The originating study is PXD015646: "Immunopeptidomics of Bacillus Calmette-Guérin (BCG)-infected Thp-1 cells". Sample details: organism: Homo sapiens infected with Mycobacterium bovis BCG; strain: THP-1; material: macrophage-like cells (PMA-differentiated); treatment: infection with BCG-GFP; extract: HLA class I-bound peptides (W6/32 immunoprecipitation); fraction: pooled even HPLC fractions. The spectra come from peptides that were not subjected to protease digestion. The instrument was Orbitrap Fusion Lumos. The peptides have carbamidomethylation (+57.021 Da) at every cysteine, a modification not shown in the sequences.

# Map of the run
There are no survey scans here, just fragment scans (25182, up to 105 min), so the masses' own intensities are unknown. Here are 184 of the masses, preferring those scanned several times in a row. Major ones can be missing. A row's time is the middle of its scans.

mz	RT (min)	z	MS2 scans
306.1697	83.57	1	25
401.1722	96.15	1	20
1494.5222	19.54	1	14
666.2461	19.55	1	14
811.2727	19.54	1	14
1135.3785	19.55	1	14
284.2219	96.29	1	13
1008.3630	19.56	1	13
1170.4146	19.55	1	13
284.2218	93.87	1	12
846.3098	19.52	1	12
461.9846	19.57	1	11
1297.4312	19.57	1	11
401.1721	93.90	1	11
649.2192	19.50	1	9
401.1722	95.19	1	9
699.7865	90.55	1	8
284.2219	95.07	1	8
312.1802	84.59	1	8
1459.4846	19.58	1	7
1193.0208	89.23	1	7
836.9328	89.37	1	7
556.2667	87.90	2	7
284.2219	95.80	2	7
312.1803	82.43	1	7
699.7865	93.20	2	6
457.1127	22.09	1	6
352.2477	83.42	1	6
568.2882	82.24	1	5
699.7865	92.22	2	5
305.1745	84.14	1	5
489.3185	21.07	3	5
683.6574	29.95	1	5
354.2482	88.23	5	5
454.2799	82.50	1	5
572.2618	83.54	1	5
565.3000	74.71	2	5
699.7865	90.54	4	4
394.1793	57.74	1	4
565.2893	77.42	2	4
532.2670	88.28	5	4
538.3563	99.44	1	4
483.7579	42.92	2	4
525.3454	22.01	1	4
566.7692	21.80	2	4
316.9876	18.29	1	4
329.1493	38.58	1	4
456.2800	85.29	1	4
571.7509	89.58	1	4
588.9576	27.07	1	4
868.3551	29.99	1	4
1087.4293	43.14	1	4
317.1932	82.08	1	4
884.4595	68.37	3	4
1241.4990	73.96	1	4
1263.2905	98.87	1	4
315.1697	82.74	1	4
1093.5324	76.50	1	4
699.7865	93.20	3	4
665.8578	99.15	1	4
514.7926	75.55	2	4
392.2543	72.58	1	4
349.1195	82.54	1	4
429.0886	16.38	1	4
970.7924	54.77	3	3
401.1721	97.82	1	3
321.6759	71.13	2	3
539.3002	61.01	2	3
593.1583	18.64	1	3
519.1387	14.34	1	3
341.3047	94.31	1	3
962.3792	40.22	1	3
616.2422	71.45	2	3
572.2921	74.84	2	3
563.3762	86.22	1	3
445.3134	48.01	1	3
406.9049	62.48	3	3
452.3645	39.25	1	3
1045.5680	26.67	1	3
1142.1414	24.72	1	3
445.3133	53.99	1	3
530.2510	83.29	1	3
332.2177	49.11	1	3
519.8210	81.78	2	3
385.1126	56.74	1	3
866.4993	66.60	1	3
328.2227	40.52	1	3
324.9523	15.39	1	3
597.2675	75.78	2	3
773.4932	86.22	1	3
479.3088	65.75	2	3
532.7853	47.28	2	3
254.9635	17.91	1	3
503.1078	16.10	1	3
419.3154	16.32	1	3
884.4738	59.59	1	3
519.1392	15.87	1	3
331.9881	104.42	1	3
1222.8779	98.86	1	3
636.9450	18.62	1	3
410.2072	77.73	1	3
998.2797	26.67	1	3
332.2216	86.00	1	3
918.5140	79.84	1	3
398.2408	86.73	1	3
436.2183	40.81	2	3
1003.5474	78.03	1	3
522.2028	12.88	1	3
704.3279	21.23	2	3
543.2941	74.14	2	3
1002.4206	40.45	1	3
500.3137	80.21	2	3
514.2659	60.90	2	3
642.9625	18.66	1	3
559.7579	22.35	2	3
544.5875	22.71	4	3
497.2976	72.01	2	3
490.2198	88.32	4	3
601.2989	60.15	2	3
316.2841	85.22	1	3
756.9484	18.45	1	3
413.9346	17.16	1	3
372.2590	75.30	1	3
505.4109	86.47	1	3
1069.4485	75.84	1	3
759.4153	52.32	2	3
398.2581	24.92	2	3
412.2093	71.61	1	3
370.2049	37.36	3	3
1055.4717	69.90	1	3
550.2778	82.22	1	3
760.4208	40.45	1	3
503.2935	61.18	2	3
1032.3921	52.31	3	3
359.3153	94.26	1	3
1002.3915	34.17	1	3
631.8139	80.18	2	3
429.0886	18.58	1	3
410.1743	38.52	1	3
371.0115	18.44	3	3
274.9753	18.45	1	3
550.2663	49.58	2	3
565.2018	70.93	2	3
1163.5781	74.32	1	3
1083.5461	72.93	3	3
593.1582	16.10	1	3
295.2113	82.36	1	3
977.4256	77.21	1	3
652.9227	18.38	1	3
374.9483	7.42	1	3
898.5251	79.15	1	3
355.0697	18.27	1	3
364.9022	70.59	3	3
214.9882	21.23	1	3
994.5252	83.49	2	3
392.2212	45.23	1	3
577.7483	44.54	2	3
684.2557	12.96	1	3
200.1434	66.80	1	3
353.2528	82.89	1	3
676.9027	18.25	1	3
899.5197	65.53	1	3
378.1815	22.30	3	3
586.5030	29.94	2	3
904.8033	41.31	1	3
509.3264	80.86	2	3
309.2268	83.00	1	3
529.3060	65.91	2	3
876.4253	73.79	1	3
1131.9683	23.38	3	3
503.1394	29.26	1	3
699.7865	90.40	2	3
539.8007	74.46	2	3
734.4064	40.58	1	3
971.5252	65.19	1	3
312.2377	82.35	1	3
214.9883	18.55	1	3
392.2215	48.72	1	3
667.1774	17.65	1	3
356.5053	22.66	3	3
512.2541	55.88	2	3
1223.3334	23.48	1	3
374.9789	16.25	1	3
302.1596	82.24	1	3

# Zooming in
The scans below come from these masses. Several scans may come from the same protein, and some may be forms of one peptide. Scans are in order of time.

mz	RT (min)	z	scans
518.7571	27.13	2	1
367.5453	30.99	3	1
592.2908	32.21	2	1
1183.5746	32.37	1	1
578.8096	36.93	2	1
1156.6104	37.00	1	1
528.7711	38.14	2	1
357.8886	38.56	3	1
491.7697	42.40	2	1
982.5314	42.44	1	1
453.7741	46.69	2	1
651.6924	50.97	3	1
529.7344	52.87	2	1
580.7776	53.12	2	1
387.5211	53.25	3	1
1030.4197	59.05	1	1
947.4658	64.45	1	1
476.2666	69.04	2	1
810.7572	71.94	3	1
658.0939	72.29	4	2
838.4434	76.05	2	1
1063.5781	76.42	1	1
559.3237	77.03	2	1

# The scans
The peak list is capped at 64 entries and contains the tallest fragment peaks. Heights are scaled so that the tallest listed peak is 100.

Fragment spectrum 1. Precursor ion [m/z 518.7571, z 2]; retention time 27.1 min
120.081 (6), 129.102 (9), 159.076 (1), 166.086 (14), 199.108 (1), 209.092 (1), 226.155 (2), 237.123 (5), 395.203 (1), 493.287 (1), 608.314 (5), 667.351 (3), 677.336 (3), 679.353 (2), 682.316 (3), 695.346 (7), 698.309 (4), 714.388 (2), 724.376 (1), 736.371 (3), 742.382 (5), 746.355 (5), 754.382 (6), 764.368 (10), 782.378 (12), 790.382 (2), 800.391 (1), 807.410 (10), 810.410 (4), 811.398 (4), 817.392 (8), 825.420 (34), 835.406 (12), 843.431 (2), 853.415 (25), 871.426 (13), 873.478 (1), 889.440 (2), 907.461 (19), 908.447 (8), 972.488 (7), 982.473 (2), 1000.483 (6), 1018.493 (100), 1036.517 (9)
Matched peaks:
166.086,y(1)
237.123,y(2)
682.316,y(6)
810.410,y(7)
907.461,y(8)
800.391,b(7)
871.426,b(8)
209.092,b(2)-H2O
493.287,b(4)-H2O
608.314,b(5)-H2O
695.346,b(6)-H2O
782.378,b(7)-H2O
853.415,b(8)-H2O
199.108,a(2)
843.431,a(8)
120.081,imm(F)
Sequences that fit:
1. EPKRDSSAF: almost certain
From: PML-RARA-regulated adapter molecule 1 (PRAM1, Q96QH2, Homo sapiens)

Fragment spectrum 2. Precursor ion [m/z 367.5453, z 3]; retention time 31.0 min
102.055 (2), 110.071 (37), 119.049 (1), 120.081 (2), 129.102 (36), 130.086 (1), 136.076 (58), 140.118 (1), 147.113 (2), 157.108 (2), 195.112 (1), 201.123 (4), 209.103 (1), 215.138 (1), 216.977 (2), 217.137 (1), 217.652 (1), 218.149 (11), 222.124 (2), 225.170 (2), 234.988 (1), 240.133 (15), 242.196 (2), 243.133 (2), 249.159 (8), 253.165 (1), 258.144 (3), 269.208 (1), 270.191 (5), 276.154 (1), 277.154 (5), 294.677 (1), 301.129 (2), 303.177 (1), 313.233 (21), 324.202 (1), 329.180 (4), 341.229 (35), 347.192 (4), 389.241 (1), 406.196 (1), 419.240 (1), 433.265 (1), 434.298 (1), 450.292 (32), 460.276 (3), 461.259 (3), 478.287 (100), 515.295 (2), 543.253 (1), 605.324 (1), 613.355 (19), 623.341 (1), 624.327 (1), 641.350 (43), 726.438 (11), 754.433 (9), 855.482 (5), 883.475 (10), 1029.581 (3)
Matched peaks:
218.149,y(2)
347.192,y(3)
460.276,y(4)
623.341,y(5)
270.191,b(2)
341.229,b(3)
478.287,b(4)
641.350,b(5)
754.433,b(6)
883.475,b(7)
201.123,y(2)-NH3
329.180,y(3)-H2O
605.324,y(5)-H2O
253.165,b(2)-NH3
324.202,b(3)-NH3
461.259,b(4)-NH3
624.327,b(5)-NH3
242.196,a(2)
313.233,a(3)
450.292,a(4)
613.355,a(5)
726.438,a(6)
855.482,a(7)
209.103,int(AH)
215.138,int(LE-CO)
240.133,int(EK-H2O)
243.133,int(LE)
249.159,int(YL-CO)
258.144,int(EK)
277.154,int(YL)
301.129,int(HY)
406.196,int(YLE)
543.253,int(HYLE)
102.055,imm(E)
110.071,imm(H)
136.076,imm(Y)
Sequences that fit:
1. RLAHYLEKA: almost certain
From: Carnitine O-acetyltransferase (CRAT, P43155, Homo sapiens)

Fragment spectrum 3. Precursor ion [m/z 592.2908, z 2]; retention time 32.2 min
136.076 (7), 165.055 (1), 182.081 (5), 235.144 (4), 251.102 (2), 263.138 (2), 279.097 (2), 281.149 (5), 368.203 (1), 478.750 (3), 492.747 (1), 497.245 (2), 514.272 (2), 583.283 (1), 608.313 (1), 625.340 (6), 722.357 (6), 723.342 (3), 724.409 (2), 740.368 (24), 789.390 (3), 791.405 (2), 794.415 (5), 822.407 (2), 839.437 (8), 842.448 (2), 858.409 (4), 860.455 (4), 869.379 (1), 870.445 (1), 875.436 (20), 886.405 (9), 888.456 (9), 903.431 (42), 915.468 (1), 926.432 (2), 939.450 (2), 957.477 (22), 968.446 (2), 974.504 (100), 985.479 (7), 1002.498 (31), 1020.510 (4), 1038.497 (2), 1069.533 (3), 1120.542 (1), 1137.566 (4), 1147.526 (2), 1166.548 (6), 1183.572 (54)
Matched peaks:
182.081,y(1)
281.149,y(2)
1069.533,y(8)
368.203,b(3)
497.245,b(4)
625.340,b(5)
740.368,b(6)
903.431,b(7)
1002.498,b(8)
263.138,y(2)-H2O
608.313,b(5)-NH3
722.357,b(6)-H2O
723.342,b(6)-NH3
886.405,b(7)-NH3
985.479,b(8)-NH3
492.747,b(8)-H2O++
875.436,a(7)
974.504,a(8)
583.283,precursor-H2O++
1183.572,precursor
789.390,int(PREKDY)
136.076,imm(Y)
Sequences that fit:
1. NPREKDYVY: almost certain
From: DNA damage-regulated autophagy modulator protein 1 (DRAM1, Q8N682, Homo sapiens)

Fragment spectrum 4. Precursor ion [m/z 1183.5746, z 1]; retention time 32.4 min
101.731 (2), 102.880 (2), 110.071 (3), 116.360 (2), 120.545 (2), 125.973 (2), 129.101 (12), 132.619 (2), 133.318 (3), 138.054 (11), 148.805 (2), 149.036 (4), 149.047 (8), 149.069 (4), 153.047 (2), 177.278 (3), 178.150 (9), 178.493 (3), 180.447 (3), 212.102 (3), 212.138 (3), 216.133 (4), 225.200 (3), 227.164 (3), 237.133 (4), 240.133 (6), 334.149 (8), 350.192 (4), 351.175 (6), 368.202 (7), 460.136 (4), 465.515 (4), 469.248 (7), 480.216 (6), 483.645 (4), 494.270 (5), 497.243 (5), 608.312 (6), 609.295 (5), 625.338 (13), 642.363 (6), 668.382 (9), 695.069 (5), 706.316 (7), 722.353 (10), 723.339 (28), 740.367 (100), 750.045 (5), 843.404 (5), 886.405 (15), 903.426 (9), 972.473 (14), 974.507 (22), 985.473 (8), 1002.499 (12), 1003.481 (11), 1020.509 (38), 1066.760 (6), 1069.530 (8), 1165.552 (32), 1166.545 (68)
Same neutral mass as scan 3, at another charge and at about the same time. Shared peaks include scan 3's b(3), b(4), b(5), b(6), b(7), b(8) and y(8).
Matched peaks:
972.473,y(7)
1069.530,y(8)
212.102,b(2)
368.202,b(3)
497.243,b(4)
625.338,b(5)
740.367,b(6)
903.426,b(7)
1002.499,b(8)
480.216,b(4)-NH3
608.312,b(5)-NH3
722.353,b(6)-H2O
723.339,b(6)-NH3
886.405,b(7)-NH3
985.473,b(8)-NH3
469.248,a(4)
1165.552,precursor-H2O
1166.545,precursor-NH3
Sequences that fit:
1. NPREKDYVY: almost certain
From: DNA damage-regulated autophagy modulator protein 1 (DRAM1, Q8N682, Homo sapiens)

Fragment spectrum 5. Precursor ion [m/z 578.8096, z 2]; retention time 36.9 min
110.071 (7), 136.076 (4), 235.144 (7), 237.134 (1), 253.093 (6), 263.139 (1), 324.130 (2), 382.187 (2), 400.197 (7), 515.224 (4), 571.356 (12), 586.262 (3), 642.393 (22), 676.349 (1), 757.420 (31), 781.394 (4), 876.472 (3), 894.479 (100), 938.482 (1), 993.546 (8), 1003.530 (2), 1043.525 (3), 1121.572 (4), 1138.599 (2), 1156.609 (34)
Matched peaks:
571.356,y(5)
642.393,y(6)
757.420,y(7)
894.479,y(8)
993.546,y(9)
263.139,b(2)
400.197,b(3)
515.224,b(4)
586.262,b(5)
938.482,b(8)
876.472,y(8)-H2O
382.187,b(3)-H2O
235.144,a(2)
1156.609,precursor
237.134,int(VH)
253.093,int(HD)
324.130,int(HDA)
110.071,imm(H)
136.076,imm(Y)
Sequences that fit:
1. YVHDAPVRSL: almost certain
From: Interleukin-1 beta (IL1B, P01584, Homo sapiens)

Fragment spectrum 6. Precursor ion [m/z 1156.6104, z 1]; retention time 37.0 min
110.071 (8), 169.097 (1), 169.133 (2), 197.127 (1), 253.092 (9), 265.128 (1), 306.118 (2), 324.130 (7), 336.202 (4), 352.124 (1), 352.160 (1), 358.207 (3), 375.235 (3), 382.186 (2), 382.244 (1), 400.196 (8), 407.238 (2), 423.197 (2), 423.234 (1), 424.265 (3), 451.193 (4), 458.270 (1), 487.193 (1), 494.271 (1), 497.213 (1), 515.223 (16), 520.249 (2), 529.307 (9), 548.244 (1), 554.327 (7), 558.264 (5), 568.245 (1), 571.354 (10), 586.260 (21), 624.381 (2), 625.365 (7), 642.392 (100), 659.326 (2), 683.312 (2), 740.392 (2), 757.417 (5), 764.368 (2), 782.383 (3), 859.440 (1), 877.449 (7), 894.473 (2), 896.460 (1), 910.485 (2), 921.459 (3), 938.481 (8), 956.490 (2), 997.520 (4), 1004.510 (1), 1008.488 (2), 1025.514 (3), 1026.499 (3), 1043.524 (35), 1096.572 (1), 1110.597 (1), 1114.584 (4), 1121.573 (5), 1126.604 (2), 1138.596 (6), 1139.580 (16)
Same neutral mass as scan 5, in a different charge state and at about the same time. Recurring here: that scan's b(3), b(4), b(5), b(8), y(5), y(6), y(7) and y(8).
Matched peaks:
375.235,y(3)
571.354,y(5)
642.392,y(6)
757.417,y(7)
894.473,y(8)
400.196,b(3)
515.223,b(4)
586.260,b(5)
683.312,b(6)
782.383,b(7)
938.481,b(8)
1025.514,b(9)
554.327,y(5)-NH3
624.381,y(6)-H2O
625.365,y(6)-NH3
740.392,y(7)-NH3
877.449,y(8)-NH3
568.245,b(5)-H2O
764.368,b(7)-H2O
921.459,b(8)-NH3
1008.488,b(9)-NH3
558.264,a(5)
910.485,a(8)
997.520,a(9)
1138.596,precursor-H2O
1139.580,precursor-NH3
169.097,int(AP)
169.133,int(PV-CO)
197.127,int(PV)
253.092,int(HD)
324.130,int(HDA)
352.160,int(VHD)
423.197,int(VHDA)
424.265,int(APVR)
110.071,imm(H)
Sequences that fit:
1. YVHDAPVRSL: almost certain
From: Interleukin-1 beta (IL1B, P01584, Homo sapiens)

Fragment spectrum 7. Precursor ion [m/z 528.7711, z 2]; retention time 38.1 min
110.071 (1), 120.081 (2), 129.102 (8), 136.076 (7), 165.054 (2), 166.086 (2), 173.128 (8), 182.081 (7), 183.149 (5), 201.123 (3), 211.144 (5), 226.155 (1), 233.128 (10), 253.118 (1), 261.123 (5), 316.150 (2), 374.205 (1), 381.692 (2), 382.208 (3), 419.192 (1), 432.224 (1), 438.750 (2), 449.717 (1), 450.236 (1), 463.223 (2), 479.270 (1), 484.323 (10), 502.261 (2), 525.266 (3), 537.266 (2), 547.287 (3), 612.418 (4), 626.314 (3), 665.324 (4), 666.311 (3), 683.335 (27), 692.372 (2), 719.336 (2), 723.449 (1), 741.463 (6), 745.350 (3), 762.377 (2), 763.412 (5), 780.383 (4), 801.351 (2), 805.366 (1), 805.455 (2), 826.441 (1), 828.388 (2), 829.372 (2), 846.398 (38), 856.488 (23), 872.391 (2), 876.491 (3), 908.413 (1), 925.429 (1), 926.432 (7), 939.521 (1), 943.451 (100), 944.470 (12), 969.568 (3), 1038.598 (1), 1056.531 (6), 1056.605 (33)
Matched peaks:
182.081,y(1)
525.266,y(4)
626.314,y(5)
683.335,y(6)
846.398,y(7)
943.451,y(8)
211.144,b(2)
374.205,b(3)
665.324,y(6)-H2O
666.311,y(6)-NH3
828.388,y(7)-H2O
829.372,y(7)-NH3
926.432,y(8)-NH3
463.223,y(8)-H2O++
183.149,a(2)
1056.531,precursor
233.128,int(PY-CO)
261.123,int(PY)
419.192,int(PYGT)
450.236,int(YGTK)
547.287,int(PYGTK)
136.076,imm(Y)
Sequences that fit:
1. IPYGTKSQY: almost certain
From: Kynurenine 3-monooxygenase (KMO, O15229, Homo sapiens)

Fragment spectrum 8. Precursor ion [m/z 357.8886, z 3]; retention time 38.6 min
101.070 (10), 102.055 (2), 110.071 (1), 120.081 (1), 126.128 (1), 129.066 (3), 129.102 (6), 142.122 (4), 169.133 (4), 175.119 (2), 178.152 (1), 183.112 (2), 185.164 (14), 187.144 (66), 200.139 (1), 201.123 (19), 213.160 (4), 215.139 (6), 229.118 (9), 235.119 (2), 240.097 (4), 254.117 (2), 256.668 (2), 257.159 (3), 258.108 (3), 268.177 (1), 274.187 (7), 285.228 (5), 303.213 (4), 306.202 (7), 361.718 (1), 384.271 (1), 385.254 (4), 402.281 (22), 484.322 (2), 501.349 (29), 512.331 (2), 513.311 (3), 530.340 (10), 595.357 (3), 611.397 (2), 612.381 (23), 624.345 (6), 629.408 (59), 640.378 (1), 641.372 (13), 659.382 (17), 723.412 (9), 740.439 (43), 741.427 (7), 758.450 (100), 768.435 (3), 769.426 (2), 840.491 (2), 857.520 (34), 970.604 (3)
Matched peaks:
274.187,y(2)
402.281,y(3)
501.349,y(4)
629.408,y(5)
758.450,y(6)
857.520,y(7)
970.604,y(8)
215.139,b(2)
257.159,y(2)-NH3
384.271,y(3)-H2O
385.254,y(3)-NH3
484.322,y(4)-NH3
612.381,y(5)-NH3
740.439,y(6)-H2O
741.427,y(6)-NH3
840.491,y(7)-NH3
187.144,a(2)
185.164,int(LV-CO)
201.123,int(VE-CO)
213.160,int(LV)
229.118,int(VE)
240.097,int(EQ-H2O)
258.108,int(EQ)
512.331,int(QVKR)
101.070,imm(Q)
102.055,imm(E)
Sequences that fit:
1. TLVEQVKRV: almost certain
From: Serine/Arginine-related protein 53 (RSRC1, Q96IZ7, Homo sapiens)

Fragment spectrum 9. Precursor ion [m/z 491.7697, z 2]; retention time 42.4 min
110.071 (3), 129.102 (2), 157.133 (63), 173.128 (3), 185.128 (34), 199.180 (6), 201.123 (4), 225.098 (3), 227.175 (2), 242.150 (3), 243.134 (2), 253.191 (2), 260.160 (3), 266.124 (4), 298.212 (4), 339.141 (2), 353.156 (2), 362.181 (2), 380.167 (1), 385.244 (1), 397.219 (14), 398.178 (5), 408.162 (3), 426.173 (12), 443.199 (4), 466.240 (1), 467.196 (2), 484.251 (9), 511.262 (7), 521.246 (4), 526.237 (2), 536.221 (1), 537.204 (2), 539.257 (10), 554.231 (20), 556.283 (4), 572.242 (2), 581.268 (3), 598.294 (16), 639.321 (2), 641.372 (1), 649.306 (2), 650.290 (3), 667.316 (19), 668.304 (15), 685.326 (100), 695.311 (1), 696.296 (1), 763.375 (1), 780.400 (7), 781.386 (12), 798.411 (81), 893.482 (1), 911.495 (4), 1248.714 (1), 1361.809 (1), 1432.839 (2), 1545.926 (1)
Matched peaks:
260.160,y(2)
397.219,y(3)
484.251,y(4)
598.294,y(5)
685.326,y(6)
798.411,y(7)
911.495,y(8)
185.128,b(2)
298.212,b(3)
385.244,b(4)
242.150,y(2)-H2O
243.134,y(2)-NH3
466.240,y(4)-H2O
581.268,y(5)-NH3
667.316,y(6)-H2O
668.304,y(6)-NH3
780.400,y(7)-H2O
781.386,y(7)-NH3
893.482,y(8)-H2O
157.133,a(2)
173.128,int(IS-CO)
199.180,int(LI-CO)
201.123,int(IS)
225.098,int(SH)
227.175,int(LI)
266.124,int(HQ)
339.141,int(NSH)
353.156,int(SHQ)
426.173,int(SNSH)
467.196,int(NSHQ)
110.071,imm(H)
Sequences that fit:
1. ALISNSHQL: almost certain
From: Transcription factor Maf (MAF, O75444, Homo sapiens)

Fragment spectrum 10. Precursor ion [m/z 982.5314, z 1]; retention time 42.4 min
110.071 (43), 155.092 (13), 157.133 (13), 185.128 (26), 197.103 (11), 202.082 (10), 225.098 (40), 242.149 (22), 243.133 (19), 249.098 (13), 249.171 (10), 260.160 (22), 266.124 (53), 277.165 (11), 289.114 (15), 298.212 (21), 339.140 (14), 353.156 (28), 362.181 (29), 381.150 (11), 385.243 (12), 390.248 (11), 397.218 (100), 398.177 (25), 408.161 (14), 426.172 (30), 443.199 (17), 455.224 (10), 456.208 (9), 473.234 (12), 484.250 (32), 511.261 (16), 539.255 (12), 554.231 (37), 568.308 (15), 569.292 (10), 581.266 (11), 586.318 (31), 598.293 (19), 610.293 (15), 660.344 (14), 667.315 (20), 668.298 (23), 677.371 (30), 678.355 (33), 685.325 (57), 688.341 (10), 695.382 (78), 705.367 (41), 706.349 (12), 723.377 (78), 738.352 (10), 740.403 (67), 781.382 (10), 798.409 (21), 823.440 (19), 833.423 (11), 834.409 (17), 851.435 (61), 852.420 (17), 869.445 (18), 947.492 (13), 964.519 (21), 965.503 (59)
Same neutral mass as scan 9, at another charge and at about the same time. Recurring here: that scan's b(3), b(4), y(2), y(3), y(4), y(5), y(6) and y(7).
Matched peaks:
260.160,y(2)
397.218,y(3)
484.250,y(4)
598.293,y(5)
685.325,y(6)
798.409,y(7)
185.128,b(2)
298.212,b(3)
385.243,b(4)
586.318,b(6)
723.377,b(7)
851.435,b(8)
242.149,y(2)-H2O
581.266,y(5)-NH3
667.315,y(6)-H2O
668.298,y(6)-NH3
781.382,y(7)-NH3
568.308,b(6)-H2O
569.292,b(6)-NH3
705.367,b(7)-H2O
706.349,b(7)-NH3
833.423,b(8)-H2O
834.409,b(8)-NH3
157.133,a(2)
695.382,a(7)
823.440,a(8)
964.519,precursor-H2O
965.503,precursor-NH3
197.103,int(SH-CO)
202.082,int(SN)
225.098,int(SH)
266.124,int(HQ)
289.114,int(SNS)
339.140,int(NSH)
353.156,int(SHQ)
426.172,int(SNSH)
110.071,imm(H)
Sequences that fit:
1. ALISNSHQL: almost certain
From: Transcription factor Maf (MAF, O75444, Homo sapiens)

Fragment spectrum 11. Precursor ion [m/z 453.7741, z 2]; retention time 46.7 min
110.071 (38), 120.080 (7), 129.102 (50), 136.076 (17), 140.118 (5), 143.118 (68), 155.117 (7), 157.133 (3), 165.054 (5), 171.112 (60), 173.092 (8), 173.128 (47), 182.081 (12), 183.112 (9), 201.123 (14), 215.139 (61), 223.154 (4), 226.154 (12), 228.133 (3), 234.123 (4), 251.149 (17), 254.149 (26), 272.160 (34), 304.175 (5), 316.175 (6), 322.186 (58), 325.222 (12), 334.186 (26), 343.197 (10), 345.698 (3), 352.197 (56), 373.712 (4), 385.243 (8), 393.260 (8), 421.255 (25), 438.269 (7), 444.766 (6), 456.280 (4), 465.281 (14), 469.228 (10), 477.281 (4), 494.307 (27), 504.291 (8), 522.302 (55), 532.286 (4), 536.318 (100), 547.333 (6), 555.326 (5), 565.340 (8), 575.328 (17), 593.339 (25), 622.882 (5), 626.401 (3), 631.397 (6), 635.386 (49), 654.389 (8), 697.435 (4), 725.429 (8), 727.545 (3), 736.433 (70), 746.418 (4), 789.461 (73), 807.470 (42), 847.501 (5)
Matched peaks:
215.139,y(2)
272.160,y(3)
385.243,y(4)
456.280,y(5)
593.339,y(6)
201.123,b(2)
522.302,b(5)
635.386,b(6)
789.461,b(8)
254.149,y(3)-H2O
183.112,b(2)-H2O
504.291,b(5)-H2O
173.128,a(2)
494.307,a(5)
444.766,precursor-H2O++
322.186,int(LHA)
110.071,imm(H)
Sequences that fit:
1. SLLHALGPV: almost certain
From: Uncharacterized protein KIAA0232 (KIAA0232, Q92628, Homo sapiens)

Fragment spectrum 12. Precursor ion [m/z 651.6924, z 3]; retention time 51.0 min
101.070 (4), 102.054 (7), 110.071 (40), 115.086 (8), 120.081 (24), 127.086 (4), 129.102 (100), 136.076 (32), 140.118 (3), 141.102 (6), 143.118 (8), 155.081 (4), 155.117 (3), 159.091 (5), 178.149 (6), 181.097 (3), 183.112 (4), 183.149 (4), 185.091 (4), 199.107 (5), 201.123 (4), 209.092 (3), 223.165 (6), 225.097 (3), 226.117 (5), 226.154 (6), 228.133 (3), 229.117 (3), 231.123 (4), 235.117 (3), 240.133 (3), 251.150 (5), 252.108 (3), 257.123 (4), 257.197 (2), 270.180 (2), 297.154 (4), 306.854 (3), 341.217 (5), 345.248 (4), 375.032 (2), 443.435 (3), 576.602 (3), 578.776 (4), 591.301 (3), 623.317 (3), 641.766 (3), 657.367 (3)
Matched peaks: nothing assigned
Sequences that fit: no reliable match

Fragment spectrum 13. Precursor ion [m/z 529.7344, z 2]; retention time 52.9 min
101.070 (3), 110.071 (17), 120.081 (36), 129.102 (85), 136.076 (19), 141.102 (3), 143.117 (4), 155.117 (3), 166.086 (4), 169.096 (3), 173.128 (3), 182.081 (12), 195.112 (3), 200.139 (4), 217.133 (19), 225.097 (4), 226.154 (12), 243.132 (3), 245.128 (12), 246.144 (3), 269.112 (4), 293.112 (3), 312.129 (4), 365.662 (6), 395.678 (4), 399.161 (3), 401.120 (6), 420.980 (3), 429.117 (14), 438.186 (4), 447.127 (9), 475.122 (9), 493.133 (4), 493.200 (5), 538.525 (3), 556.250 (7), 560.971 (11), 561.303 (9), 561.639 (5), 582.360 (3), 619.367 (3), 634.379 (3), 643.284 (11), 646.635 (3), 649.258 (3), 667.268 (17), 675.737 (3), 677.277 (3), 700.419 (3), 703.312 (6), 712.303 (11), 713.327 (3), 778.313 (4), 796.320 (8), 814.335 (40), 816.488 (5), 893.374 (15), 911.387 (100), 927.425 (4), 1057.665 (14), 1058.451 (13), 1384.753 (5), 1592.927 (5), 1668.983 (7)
Matched peaks:
182.081,y(1)
269.112,y(2)
493.200,y(4)
667.268,y(6)
814.335,y(7)
911.387,y(8)
245.128,b(2)
703.312,b(6)
395.678,b(7)++
649.258,y(6)-H2O
796.320,y(7)-H2O
893.374,y(8)-H2O
217.133,a(2)
1058.451,precursor
225.097,int(SH)
312.129,int(SSH)
399.161,int(SSHS)
556.250,int(PFSSH)
643.284,int(PFSSHS)
110.071,imm(H)
120.081,imm(F)
136.076,imm(Y)
Sequences that fit:
1. FPFSSHSSY: almost certain
From: Probable G-protein coupled receptor 160 (GPR160, Q9UJ42, Homo sapiens)

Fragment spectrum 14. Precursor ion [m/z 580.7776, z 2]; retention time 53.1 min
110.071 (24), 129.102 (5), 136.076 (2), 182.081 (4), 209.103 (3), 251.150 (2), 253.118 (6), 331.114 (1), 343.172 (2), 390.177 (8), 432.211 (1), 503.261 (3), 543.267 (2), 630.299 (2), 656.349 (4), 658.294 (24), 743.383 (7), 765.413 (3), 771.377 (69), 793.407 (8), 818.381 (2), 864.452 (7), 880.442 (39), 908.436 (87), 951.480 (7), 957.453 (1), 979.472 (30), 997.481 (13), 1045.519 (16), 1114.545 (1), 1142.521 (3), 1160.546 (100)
Matched peaks:
182.081,y(1)
253.118,y(2)
390.177,y(3)
503.261,y(4)
818.381,y(6)
1045.519,y(8)
343.172,b(3)
658.294,b(5)
771.377,b(6)
908.436,b(7)
979.472,b(8)
957.453,y(7)-NH3
630.299,a(5)
743.383,a(6)
880.442,a(7)
951.480,a(8)
1160.546,precursor
209.103,int(HA)
251.150,int(IH)
543.267,int(ARWE)
110.071,imm(H)
136.076,imm(Y)
Sequences that fit:
1. DARWEIHAY: almost certain
From: Serine/threonine-protein kinase D3 (PRKD3, O94806, Homo sapiens)

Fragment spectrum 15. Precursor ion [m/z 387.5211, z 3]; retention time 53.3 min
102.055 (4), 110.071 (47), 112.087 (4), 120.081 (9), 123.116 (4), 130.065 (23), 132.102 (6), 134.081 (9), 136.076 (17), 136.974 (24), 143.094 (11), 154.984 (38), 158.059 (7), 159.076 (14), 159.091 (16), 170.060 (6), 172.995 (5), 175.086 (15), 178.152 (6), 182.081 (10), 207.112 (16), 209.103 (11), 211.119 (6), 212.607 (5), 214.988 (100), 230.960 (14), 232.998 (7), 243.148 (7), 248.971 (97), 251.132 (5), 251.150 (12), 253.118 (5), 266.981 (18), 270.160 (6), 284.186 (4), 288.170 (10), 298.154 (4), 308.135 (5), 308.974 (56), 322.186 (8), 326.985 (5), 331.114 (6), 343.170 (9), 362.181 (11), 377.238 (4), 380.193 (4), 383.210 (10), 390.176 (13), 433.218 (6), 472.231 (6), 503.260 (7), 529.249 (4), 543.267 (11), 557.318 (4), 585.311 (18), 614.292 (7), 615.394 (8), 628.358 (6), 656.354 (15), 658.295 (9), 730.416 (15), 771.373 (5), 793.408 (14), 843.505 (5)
The same neutral mass as scan 14, in a different charge state and at about the same time. The peaks in common include scan 14's b(3), b(5), b(6), y(1), y(2), y(3) and y(4).
Matched peaks:
182.081,y(1)
253.118,y(2)
390.176,y(3)
503.260,y(4)
343.170,b(3)
529.249,b(4)
658.295,b(5)
771.373,b(6)
614.292,y(5)-H2O
159.076,a(2)
102.055,imm(E)
110.071,imm(H)
112.087,imm(R-NH3)
136.076,imm(Y)
159.091,imm(W)
Sequences that fit:
1. DARWEIHAY: almost certain
From: Serine/threonine-protein kinase D3 (PRKD3, O94806, Homo sapiens)

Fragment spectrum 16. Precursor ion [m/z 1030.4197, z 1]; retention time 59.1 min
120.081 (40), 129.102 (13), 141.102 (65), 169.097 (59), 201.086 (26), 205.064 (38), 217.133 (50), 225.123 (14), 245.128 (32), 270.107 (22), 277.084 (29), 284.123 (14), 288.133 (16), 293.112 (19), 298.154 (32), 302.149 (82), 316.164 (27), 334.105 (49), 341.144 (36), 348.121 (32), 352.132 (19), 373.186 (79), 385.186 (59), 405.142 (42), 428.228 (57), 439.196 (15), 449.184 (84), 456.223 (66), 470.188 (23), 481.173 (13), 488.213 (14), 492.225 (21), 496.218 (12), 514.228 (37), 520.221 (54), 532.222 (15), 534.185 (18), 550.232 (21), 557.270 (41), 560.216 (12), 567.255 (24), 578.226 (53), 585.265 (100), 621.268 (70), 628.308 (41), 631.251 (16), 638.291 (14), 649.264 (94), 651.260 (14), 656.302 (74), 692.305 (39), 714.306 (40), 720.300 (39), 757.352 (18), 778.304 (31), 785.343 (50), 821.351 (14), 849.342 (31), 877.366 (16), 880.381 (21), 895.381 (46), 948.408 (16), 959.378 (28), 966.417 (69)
Matched peaks:
959.378,y(8)
169.097,b(2)
316.164,b(3)
373.186,b(4)
520.221,b(5)
649.264,b(6)
720.300,b(7)
849.342,b(8)
293.112,y(2)-H2O
651.260,y(6)-CH4SO
895.381,y(8)-CH4SO
456.223,b(5)-CH4SO
585.265,b(6)-CH4SO
631.251,b(6)-H2O
656.302,b(7)-CH4SO
785.343,b(8)-CH4SO
141.102,a(2)
492.225,a(5)
621.268,a(6)
692.305,a(7)
821.351,a(8)
966.417,precursor-CH4SO
302.149,int(PFG)
334.105,int(GM[Oxidation]E)
348.121,int(M[Oxidation]EA)
352.132,int(FGM[Oxidation])
405.142,int(GM[Oxidation]EA)
449.184,int(PFGM[Oxidation])
481.173,int(FGM[Oxidation]E)
578.226,int(PFGM[Oxidation]E)
120.081,imm(F)
Sequences that fit:
1. APFGM[Oxidation]EAEY: almost certain
From: Methylsterol monooxygenase 1 (MSMO1, Q15800, Homo sapiens)

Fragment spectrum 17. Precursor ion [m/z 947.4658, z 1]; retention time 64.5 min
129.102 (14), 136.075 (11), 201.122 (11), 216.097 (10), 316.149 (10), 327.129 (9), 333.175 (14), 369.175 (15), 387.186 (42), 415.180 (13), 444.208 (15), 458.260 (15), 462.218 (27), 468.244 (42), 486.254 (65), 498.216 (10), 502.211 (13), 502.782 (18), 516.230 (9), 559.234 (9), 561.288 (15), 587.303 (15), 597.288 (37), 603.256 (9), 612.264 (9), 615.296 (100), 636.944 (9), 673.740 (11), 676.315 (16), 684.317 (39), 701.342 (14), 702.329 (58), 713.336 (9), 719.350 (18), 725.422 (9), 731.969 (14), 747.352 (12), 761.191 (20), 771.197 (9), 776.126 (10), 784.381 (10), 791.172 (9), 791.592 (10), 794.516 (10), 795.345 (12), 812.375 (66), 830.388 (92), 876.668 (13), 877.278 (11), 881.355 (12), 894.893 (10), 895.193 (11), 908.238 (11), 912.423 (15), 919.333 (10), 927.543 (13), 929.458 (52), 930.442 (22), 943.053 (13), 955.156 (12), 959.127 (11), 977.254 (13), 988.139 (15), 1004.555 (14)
Matched peaks:
333.175,y(3)
462.218,y(4)
561.288,y(5)
676.315,y(6)
747.352,y(7)
201.122,b(2)
387.186,b(4)
486.254,b(5)
615.296,b(6)
702.329,b(7)
830.388,b(8)
444.208,y(4)-H2O
369.175,b(4)-H2O
468.244,b(5)-H2O
597.288,b(6)-H2O
684.317,b(7)-H2O
812.375,b(8)-H2O
458.260,a(5)
587.303,a(6)
929.458,precursor-H2O
930.442,precursor-NH3
216.097,int(SQ)
316.149,int(VES)
415.180,int(ADVE)
Sequences that fit:
1. SLADVESQV: almost certain
From: Golgin subfamily B member 1 (GOLGB1, Q14789, Homo sapiens)

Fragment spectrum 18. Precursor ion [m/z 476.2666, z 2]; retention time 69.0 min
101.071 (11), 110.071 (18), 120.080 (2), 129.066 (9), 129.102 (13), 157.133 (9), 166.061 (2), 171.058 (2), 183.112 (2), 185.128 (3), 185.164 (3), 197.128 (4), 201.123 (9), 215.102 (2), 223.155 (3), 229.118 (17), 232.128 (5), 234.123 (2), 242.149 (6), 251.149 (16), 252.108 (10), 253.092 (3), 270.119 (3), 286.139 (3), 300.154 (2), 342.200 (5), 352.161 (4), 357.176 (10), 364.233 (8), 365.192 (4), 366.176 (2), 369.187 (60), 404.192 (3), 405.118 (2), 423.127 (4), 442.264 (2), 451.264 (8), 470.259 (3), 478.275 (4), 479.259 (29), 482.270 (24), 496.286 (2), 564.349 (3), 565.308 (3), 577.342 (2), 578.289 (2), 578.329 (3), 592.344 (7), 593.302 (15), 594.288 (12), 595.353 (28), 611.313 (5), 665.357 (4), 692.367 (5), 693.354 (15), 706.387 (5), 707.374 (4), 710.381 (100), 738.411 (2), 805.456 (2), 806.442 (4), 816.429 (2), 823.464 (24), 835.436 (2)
Matched peaks:
232.128,y(2)
369.187,y(3)
482.270,y(4)
595.353,y(5)
710.381,y(6)
823.464,y(7)
129.066,b(2)
242.149,b(3)
357.176,b(4)
470.259,b(5)
215.102,y(2)-NH3
352.161,y(3)-NH3
578.329,y(5)-NH3
692.367,y(6)-H2O
693.354,y(6)-NH3
805.456,y(7)-H2O
806.442,y(7)-NH3
816.429,b(8)-H2O
101.071,a(2)
442.264,a(5)
157.133,int(AI-CO)
185.128,int(AI)
201.123,int(ID-CO)
223.155,int(LH-CO)
229.118,int(ID)
251.149,int(LH)
252.108,int(HN)
300.154,int(AID)
342.200,int(IDL)
364.233,int(LLH)
365.192,int(LHN)
478.275,int(LLHN)
479.259,int(DLLH)
110.071,imm(H)
Sequences that fit:
1. GAIDLLHNV: almost certain
From: Guanylate-binding protein 5 (GBP5, Q96PP8, Homo sapiens)

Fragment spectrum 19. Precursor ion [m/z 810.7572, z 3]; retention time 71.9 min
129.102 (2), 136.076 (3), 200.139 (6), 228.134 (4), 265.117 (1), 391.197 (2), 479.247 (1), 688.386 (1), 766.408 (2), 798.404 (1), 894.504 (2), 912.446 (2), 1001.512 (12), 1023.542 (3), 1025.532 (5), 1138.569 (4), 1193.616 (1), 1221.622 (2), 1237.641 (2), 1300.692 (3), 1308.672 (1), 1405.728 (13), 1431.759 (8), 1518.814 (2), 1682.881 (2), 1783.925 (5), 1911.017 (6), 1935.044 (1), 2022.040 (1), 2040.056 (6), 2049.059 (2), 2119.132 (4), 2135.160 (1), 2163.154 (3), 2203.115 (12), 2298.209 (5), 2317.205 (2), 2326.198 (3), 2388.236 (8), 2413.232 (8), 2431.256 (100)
Matched peaks:
766.408,y(6)
894.504,y(7)
1023.542,y(8)
1138.569,y(9)
1237.641,y(10)
1308.672,y(11)
1405.728,y(12)
1518.814,y(13)
1911.017,y(16)
2040.056,y(17)
2203.115,y(18)
228.134,b(2)
391.197,b(3)
912.446,b(7)
1025.532,b(8)
1193.616,b(10)
2049.059,b(17)
2022.040,y(17)-H2O
2298.209,y(19)-H2O
200.139,a(2)
136.076,imm(Y)
Sequences that fit:
1. NLYEKTYLPAVDEKLRDLYS: almost certain
From: Apolipoprotein C-II (APOC2, P02655, Homo sapiens)

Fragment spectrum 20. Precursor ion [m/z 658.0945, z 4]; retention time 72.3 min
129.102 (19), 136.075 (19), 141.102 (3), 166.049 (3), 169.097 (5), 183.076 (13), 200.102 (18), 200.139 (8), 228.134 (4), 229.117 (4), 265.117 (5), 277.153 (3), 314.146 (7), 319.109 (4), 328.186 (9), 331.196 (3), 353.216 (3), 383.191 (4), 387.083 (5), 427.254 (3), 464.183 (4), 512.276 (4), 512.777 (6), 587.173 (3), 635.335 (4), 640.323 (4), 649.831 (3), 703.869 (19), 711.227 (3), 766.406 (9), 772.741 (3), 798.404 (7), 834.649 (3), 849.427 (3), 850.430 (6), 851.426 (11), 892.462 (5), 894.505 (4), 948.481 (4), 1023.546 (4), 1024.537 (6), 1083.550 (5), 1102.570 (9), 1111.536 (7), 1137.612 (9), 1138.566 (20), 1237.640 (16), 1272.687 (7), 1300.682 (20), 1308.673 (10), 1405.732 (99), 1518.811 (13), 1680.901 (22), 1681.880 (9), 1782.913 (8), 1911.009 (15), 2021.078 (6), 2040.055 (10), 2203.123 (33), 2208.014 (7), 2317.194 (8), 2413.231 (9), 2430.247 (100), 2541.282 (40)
Relative to scan 19, this peptide measures about 199.10 Da heavier. Shared peaks include scan 19's y(9), y(10), y(11), y(12), y(13), y(16), y(17) and y(18). Moved by the same mass: that scan's b(7) to 1111.536 (b(9) here).
Matched peaks:
766.406,y(6)
894.505,y(7)
1023.546,y(8)
512.276,y(8)++
1138.566,y(9)
1237.640,y(10)
1308.673,y(11)
1405.732,y(12)
1518.811,y(13)
1681.880,y(14)
1782.913,y(15)
1911.009,y(16)
2040.055,y(17)
2203.123,y(18)
772.741,y(19)+++
2430.247,y(20)
200.102,b(2)
314.146,b(3)
948.481,b(8)
1111.536,b(9)
2413.231,y(20)-NH3
2541.282,y(21)-NH3
183.076,b(2)-NH3
1083.550,a(9)
141.102,int(PA-CO)
169.097,int(PA)
200.139,int(NL-CO)
228.134,int(NL)
229.117,int(DL)
265.117,int(TY)
277.153,int(LY)
383.191,int(PAVD)
136.075,imm(Y)
Sequences that fit:
1. AQNLYEKTYLPAVDEKLRDLYS: almost certain
From: Apolipoprotein C-II (APOC2, P02655, Homo sapiens)

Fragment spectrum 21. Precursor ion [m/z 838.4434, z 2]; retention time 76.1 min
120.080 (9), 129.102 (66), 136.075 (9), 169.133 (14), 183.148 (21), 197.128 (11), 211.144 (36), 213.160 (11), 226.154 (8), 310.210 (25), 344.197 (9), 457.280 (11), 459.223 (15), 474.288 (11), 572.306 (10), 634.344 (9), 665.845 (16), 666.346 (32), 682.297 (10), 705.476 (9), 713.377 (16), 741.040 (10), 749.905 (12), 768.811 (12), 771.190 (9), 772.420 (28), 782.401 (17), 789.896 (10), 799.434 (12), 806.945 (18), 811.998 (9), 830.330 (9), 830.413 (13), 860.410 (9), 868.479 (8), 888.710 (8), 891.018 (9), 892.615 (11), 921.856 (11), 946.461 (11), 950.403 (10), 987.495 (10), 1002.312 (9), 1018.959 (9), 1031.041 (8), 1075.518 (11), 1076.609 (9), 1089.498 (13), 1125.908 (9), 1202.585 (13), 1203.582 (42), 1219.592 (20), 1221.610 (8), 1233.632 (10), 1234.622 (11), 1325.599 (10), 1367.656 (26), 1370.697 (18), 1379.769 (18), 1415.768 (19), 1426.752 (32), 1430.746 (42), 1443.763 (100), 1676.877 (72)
Matched peaks:
474.288,y(4)
1219.592,y(10)
211.144,b(2)
310.210,b(3)
457.280,b(4)
572.306,b(5)
799.434,b(7)
946.461,b(8)
1202.585,b(10)
665.845,b(11)++
1443.763,b(12)
713.377,y(6)-NH3
860.410,y(7)-NH3
782.401,b(7)-NH3
1379.769,b(12)-CH4SO
183.148,a(2)
1415.768,a(12)
344.197,int(PVF)
459.223,int(PVFD)
120.080,imm(F)
Sequences that fit:
1. LPVFDNLM[Oxidation]QQKLVD: highly likely
From: Cathepsin D (CTSD, P07339, Homo sapiens)

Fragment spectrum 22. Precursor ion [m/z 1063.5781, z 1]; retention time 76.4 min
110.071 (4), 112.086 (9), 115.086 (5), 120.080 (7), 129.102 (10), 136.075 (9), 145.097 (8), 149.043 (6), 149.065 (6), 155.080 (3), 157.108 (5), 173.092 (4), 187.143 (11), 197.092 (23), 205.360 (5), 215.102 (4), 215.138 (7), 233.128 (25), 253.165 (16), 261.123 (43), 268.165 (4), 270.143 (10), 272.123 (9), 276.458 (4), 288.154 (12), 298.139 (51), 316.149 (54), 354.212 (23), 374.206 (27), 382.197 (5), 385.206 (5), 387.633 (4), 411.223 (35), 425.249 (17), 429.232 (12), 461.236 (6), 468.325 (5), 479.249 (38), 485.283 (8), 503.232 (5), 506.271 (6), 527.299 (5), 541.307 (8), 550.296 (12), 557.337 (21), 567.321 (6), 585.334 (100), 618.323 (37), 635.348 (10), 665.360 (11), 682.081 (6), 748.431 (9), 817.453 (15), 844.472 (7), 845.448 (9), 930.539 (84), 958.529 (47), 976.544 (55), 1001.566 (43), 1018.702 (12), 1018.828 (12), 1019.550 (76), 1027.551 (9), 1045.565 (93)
Matched peaks:
382.197,y(3)
479.249,y(4)
635.348,y(5)
748.431,y(6)
215.102,b(2)
316.149,b(3)
429.232,b(4)
585.334,b(5)
845.448,b(7)
958.529,b(8)
461.236,y(4)-H2O
618.323,y(5)-NH3
411.223,b(4)-H2O
567.321,b(5)-H2O
665.360,b(6)-NH3
288.154,a(3)
557.337,a(5)
817.453,a(7)
930.539,a(8)
1045.565,precursor-H2O
145.097,int(AT-CO)
155.080,int(AT-H2O)
173.092,int(AT)
187.143,int(TL-CO)
215.138,int(TL)
233.128,int(PY-CO)
261.123,int(PY)
374.206,int(PYL)
112.086,imm(R-NH3)
136.075,imm(Y)
Sequences that fit:
1. [Acetyl]-TATLRPYLS: almost certain
From: Actin-related protein 2/3 complex subunit 4 (ARPC4, P59998, Homo sapiens)

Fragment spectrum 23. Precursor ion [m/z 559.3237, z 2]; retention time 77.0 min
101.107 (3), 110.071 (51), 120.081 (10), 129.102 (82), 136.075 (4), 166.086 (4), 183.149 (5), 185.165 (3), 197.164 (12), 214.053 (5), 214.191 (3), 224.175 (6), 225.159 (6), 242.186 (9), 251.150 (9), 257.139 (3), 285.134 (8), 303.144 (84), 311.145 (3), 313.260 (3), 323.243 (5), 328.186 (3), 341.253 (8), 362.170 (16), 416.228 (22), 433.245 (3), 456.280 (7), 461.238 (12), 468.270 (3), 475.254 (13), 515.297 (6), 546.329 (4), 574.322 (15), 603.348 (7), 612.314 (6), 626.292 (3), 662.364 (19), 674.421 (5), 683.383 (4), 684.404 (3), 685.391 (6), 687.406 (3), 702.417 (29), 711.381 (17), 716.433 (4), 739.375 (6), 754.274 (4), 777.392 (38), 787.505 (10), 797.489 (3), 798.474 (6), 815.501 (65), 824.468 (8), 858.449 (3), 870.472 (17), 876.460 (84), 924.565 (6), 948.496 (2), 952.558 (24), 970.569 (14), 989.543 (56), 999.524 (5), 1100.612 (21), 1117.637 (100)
Matched peaks:
166.086,y(1)
303.144,y(2)
416.228,y(3)
515.297,y(4)
662.364,y(5)
777.392,y(6)
876.460,y(7)
989.543,y(8)
242.186,b(2)
341.253,b(3)
456.280,b(4)
603.348,b(5)
702.417,b(6)
815.501,b(7)
952.558,b(8)
285.134,y(2)-H2O
858.449,y(7)-H2O
224.175,b(2)-H2O
225.159,b(2)-NH3
323.243,b(3)-H2O
684.404,b(6)-H2O
685.391,b(6)-NH3
797.489,b(7)-H2O
798.474,b(7)-NH3
468.270,b(8)-NH3++
101.107,a(1)
214.191,a(2)
313.260,a(3)
674.421,a(6)
787.505,a(7)
924.565,a(8)
1117.637,precursor
251.150,int(IH)
328.186,int(LVD)
362.170,int(VDF)
461.238,int(VDFV)
475.254,int(LVDF)
110.071,imm(H)
120.081,imm(F)
Sequences that fit:
1. KLVDFVIHF: almost certain
From: Actin-related protein 2/3 complex subunit 4 (ARPC4, P59998, Homo sapiens)

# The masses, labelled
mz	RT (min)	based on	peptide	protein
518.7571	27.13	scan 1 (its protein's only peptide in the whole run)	EPKRDSSAF	PRAM1 (rests on one peptide)
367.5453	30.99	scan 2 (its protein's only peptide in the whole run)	RLAHYLEKA	CRAT (rests on one peptide)
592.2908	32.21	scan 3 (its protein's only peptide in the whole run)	NPREKDYVY	DRAM1 (rests on one peptide)
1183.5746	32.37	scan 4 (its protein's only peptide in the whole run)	NPREKDYVY	DRAM1 (rests on one peptide)
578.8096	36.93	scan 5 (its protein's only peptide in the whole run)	YVHDAPVRSL	IL1B (rests on one peptide)
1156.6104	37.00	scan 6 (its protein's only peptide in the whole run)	YVHDAPVRSL	IL1B (rests on one peptide)
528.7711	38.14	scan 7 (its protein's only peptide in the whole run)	IPYGTKSQY	KMO (rests on one peptide)
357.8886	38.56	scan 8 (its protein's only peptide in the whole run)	TLVEQVKRV	RSRC1 (rests on one peptide)
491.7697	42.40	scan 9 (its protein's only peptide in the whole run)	ALISNSHQL	MAF (rests on one peptide)
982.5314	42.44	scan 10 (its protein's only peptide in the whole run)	ALISNSHQL	MAF (rests on one peptide)
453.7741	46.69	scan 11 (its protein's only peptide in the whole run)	SLLHALGPV	KIAA0232 (rests on one peptide)
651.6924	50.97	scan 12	unknown	-
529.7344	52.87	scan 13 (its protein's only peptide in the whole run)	FPFSSHSSY	GPR160 (rests on one peptide)
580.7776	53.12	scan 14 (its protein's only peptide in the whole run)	DARWEIHAY	PRKD3 (rests on one peptide)
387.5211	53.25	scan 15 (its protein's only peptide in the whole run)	DARWEIHAY	PRKD3 (rests on one peptide)
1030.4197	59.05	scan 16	APFGM[Oxidation]EAEY	MSMO1
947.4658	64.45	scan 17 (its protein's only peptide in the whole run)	SLADVESQV	GOLGB1 (rests on one peptide)
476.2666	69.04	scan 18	GAIDLLHNV	GBP5
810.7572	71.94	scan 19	NLYEKTYLPAVDEKLRDLYS	APOC2
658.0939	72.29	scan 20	AQNLYEKTYLPAVDEKLRDLYS	APOC2
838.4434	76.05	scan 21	LPVFDNLM[Oxidation]QQKLVD	CTSD
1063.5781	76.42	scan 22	[Acetyl]-TATLRPYLS	ARPC4
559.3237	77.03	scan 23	KLVDFVIHF	ARPC4

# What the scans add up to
- Scans 19 and 20: 2 peptides of Apolipoprotein C-II (APOC2, P02655, Homo sapiens). These scans cover residues 55-76 of its 101 residues.
- Scans 22 and 23: 2 peptides of Actin-related protein 2/3 complex subunit 4 (ARPC4, P59998, Homo sapiens). These scans cover residues 2-10 and 130-138 of its 168 residues.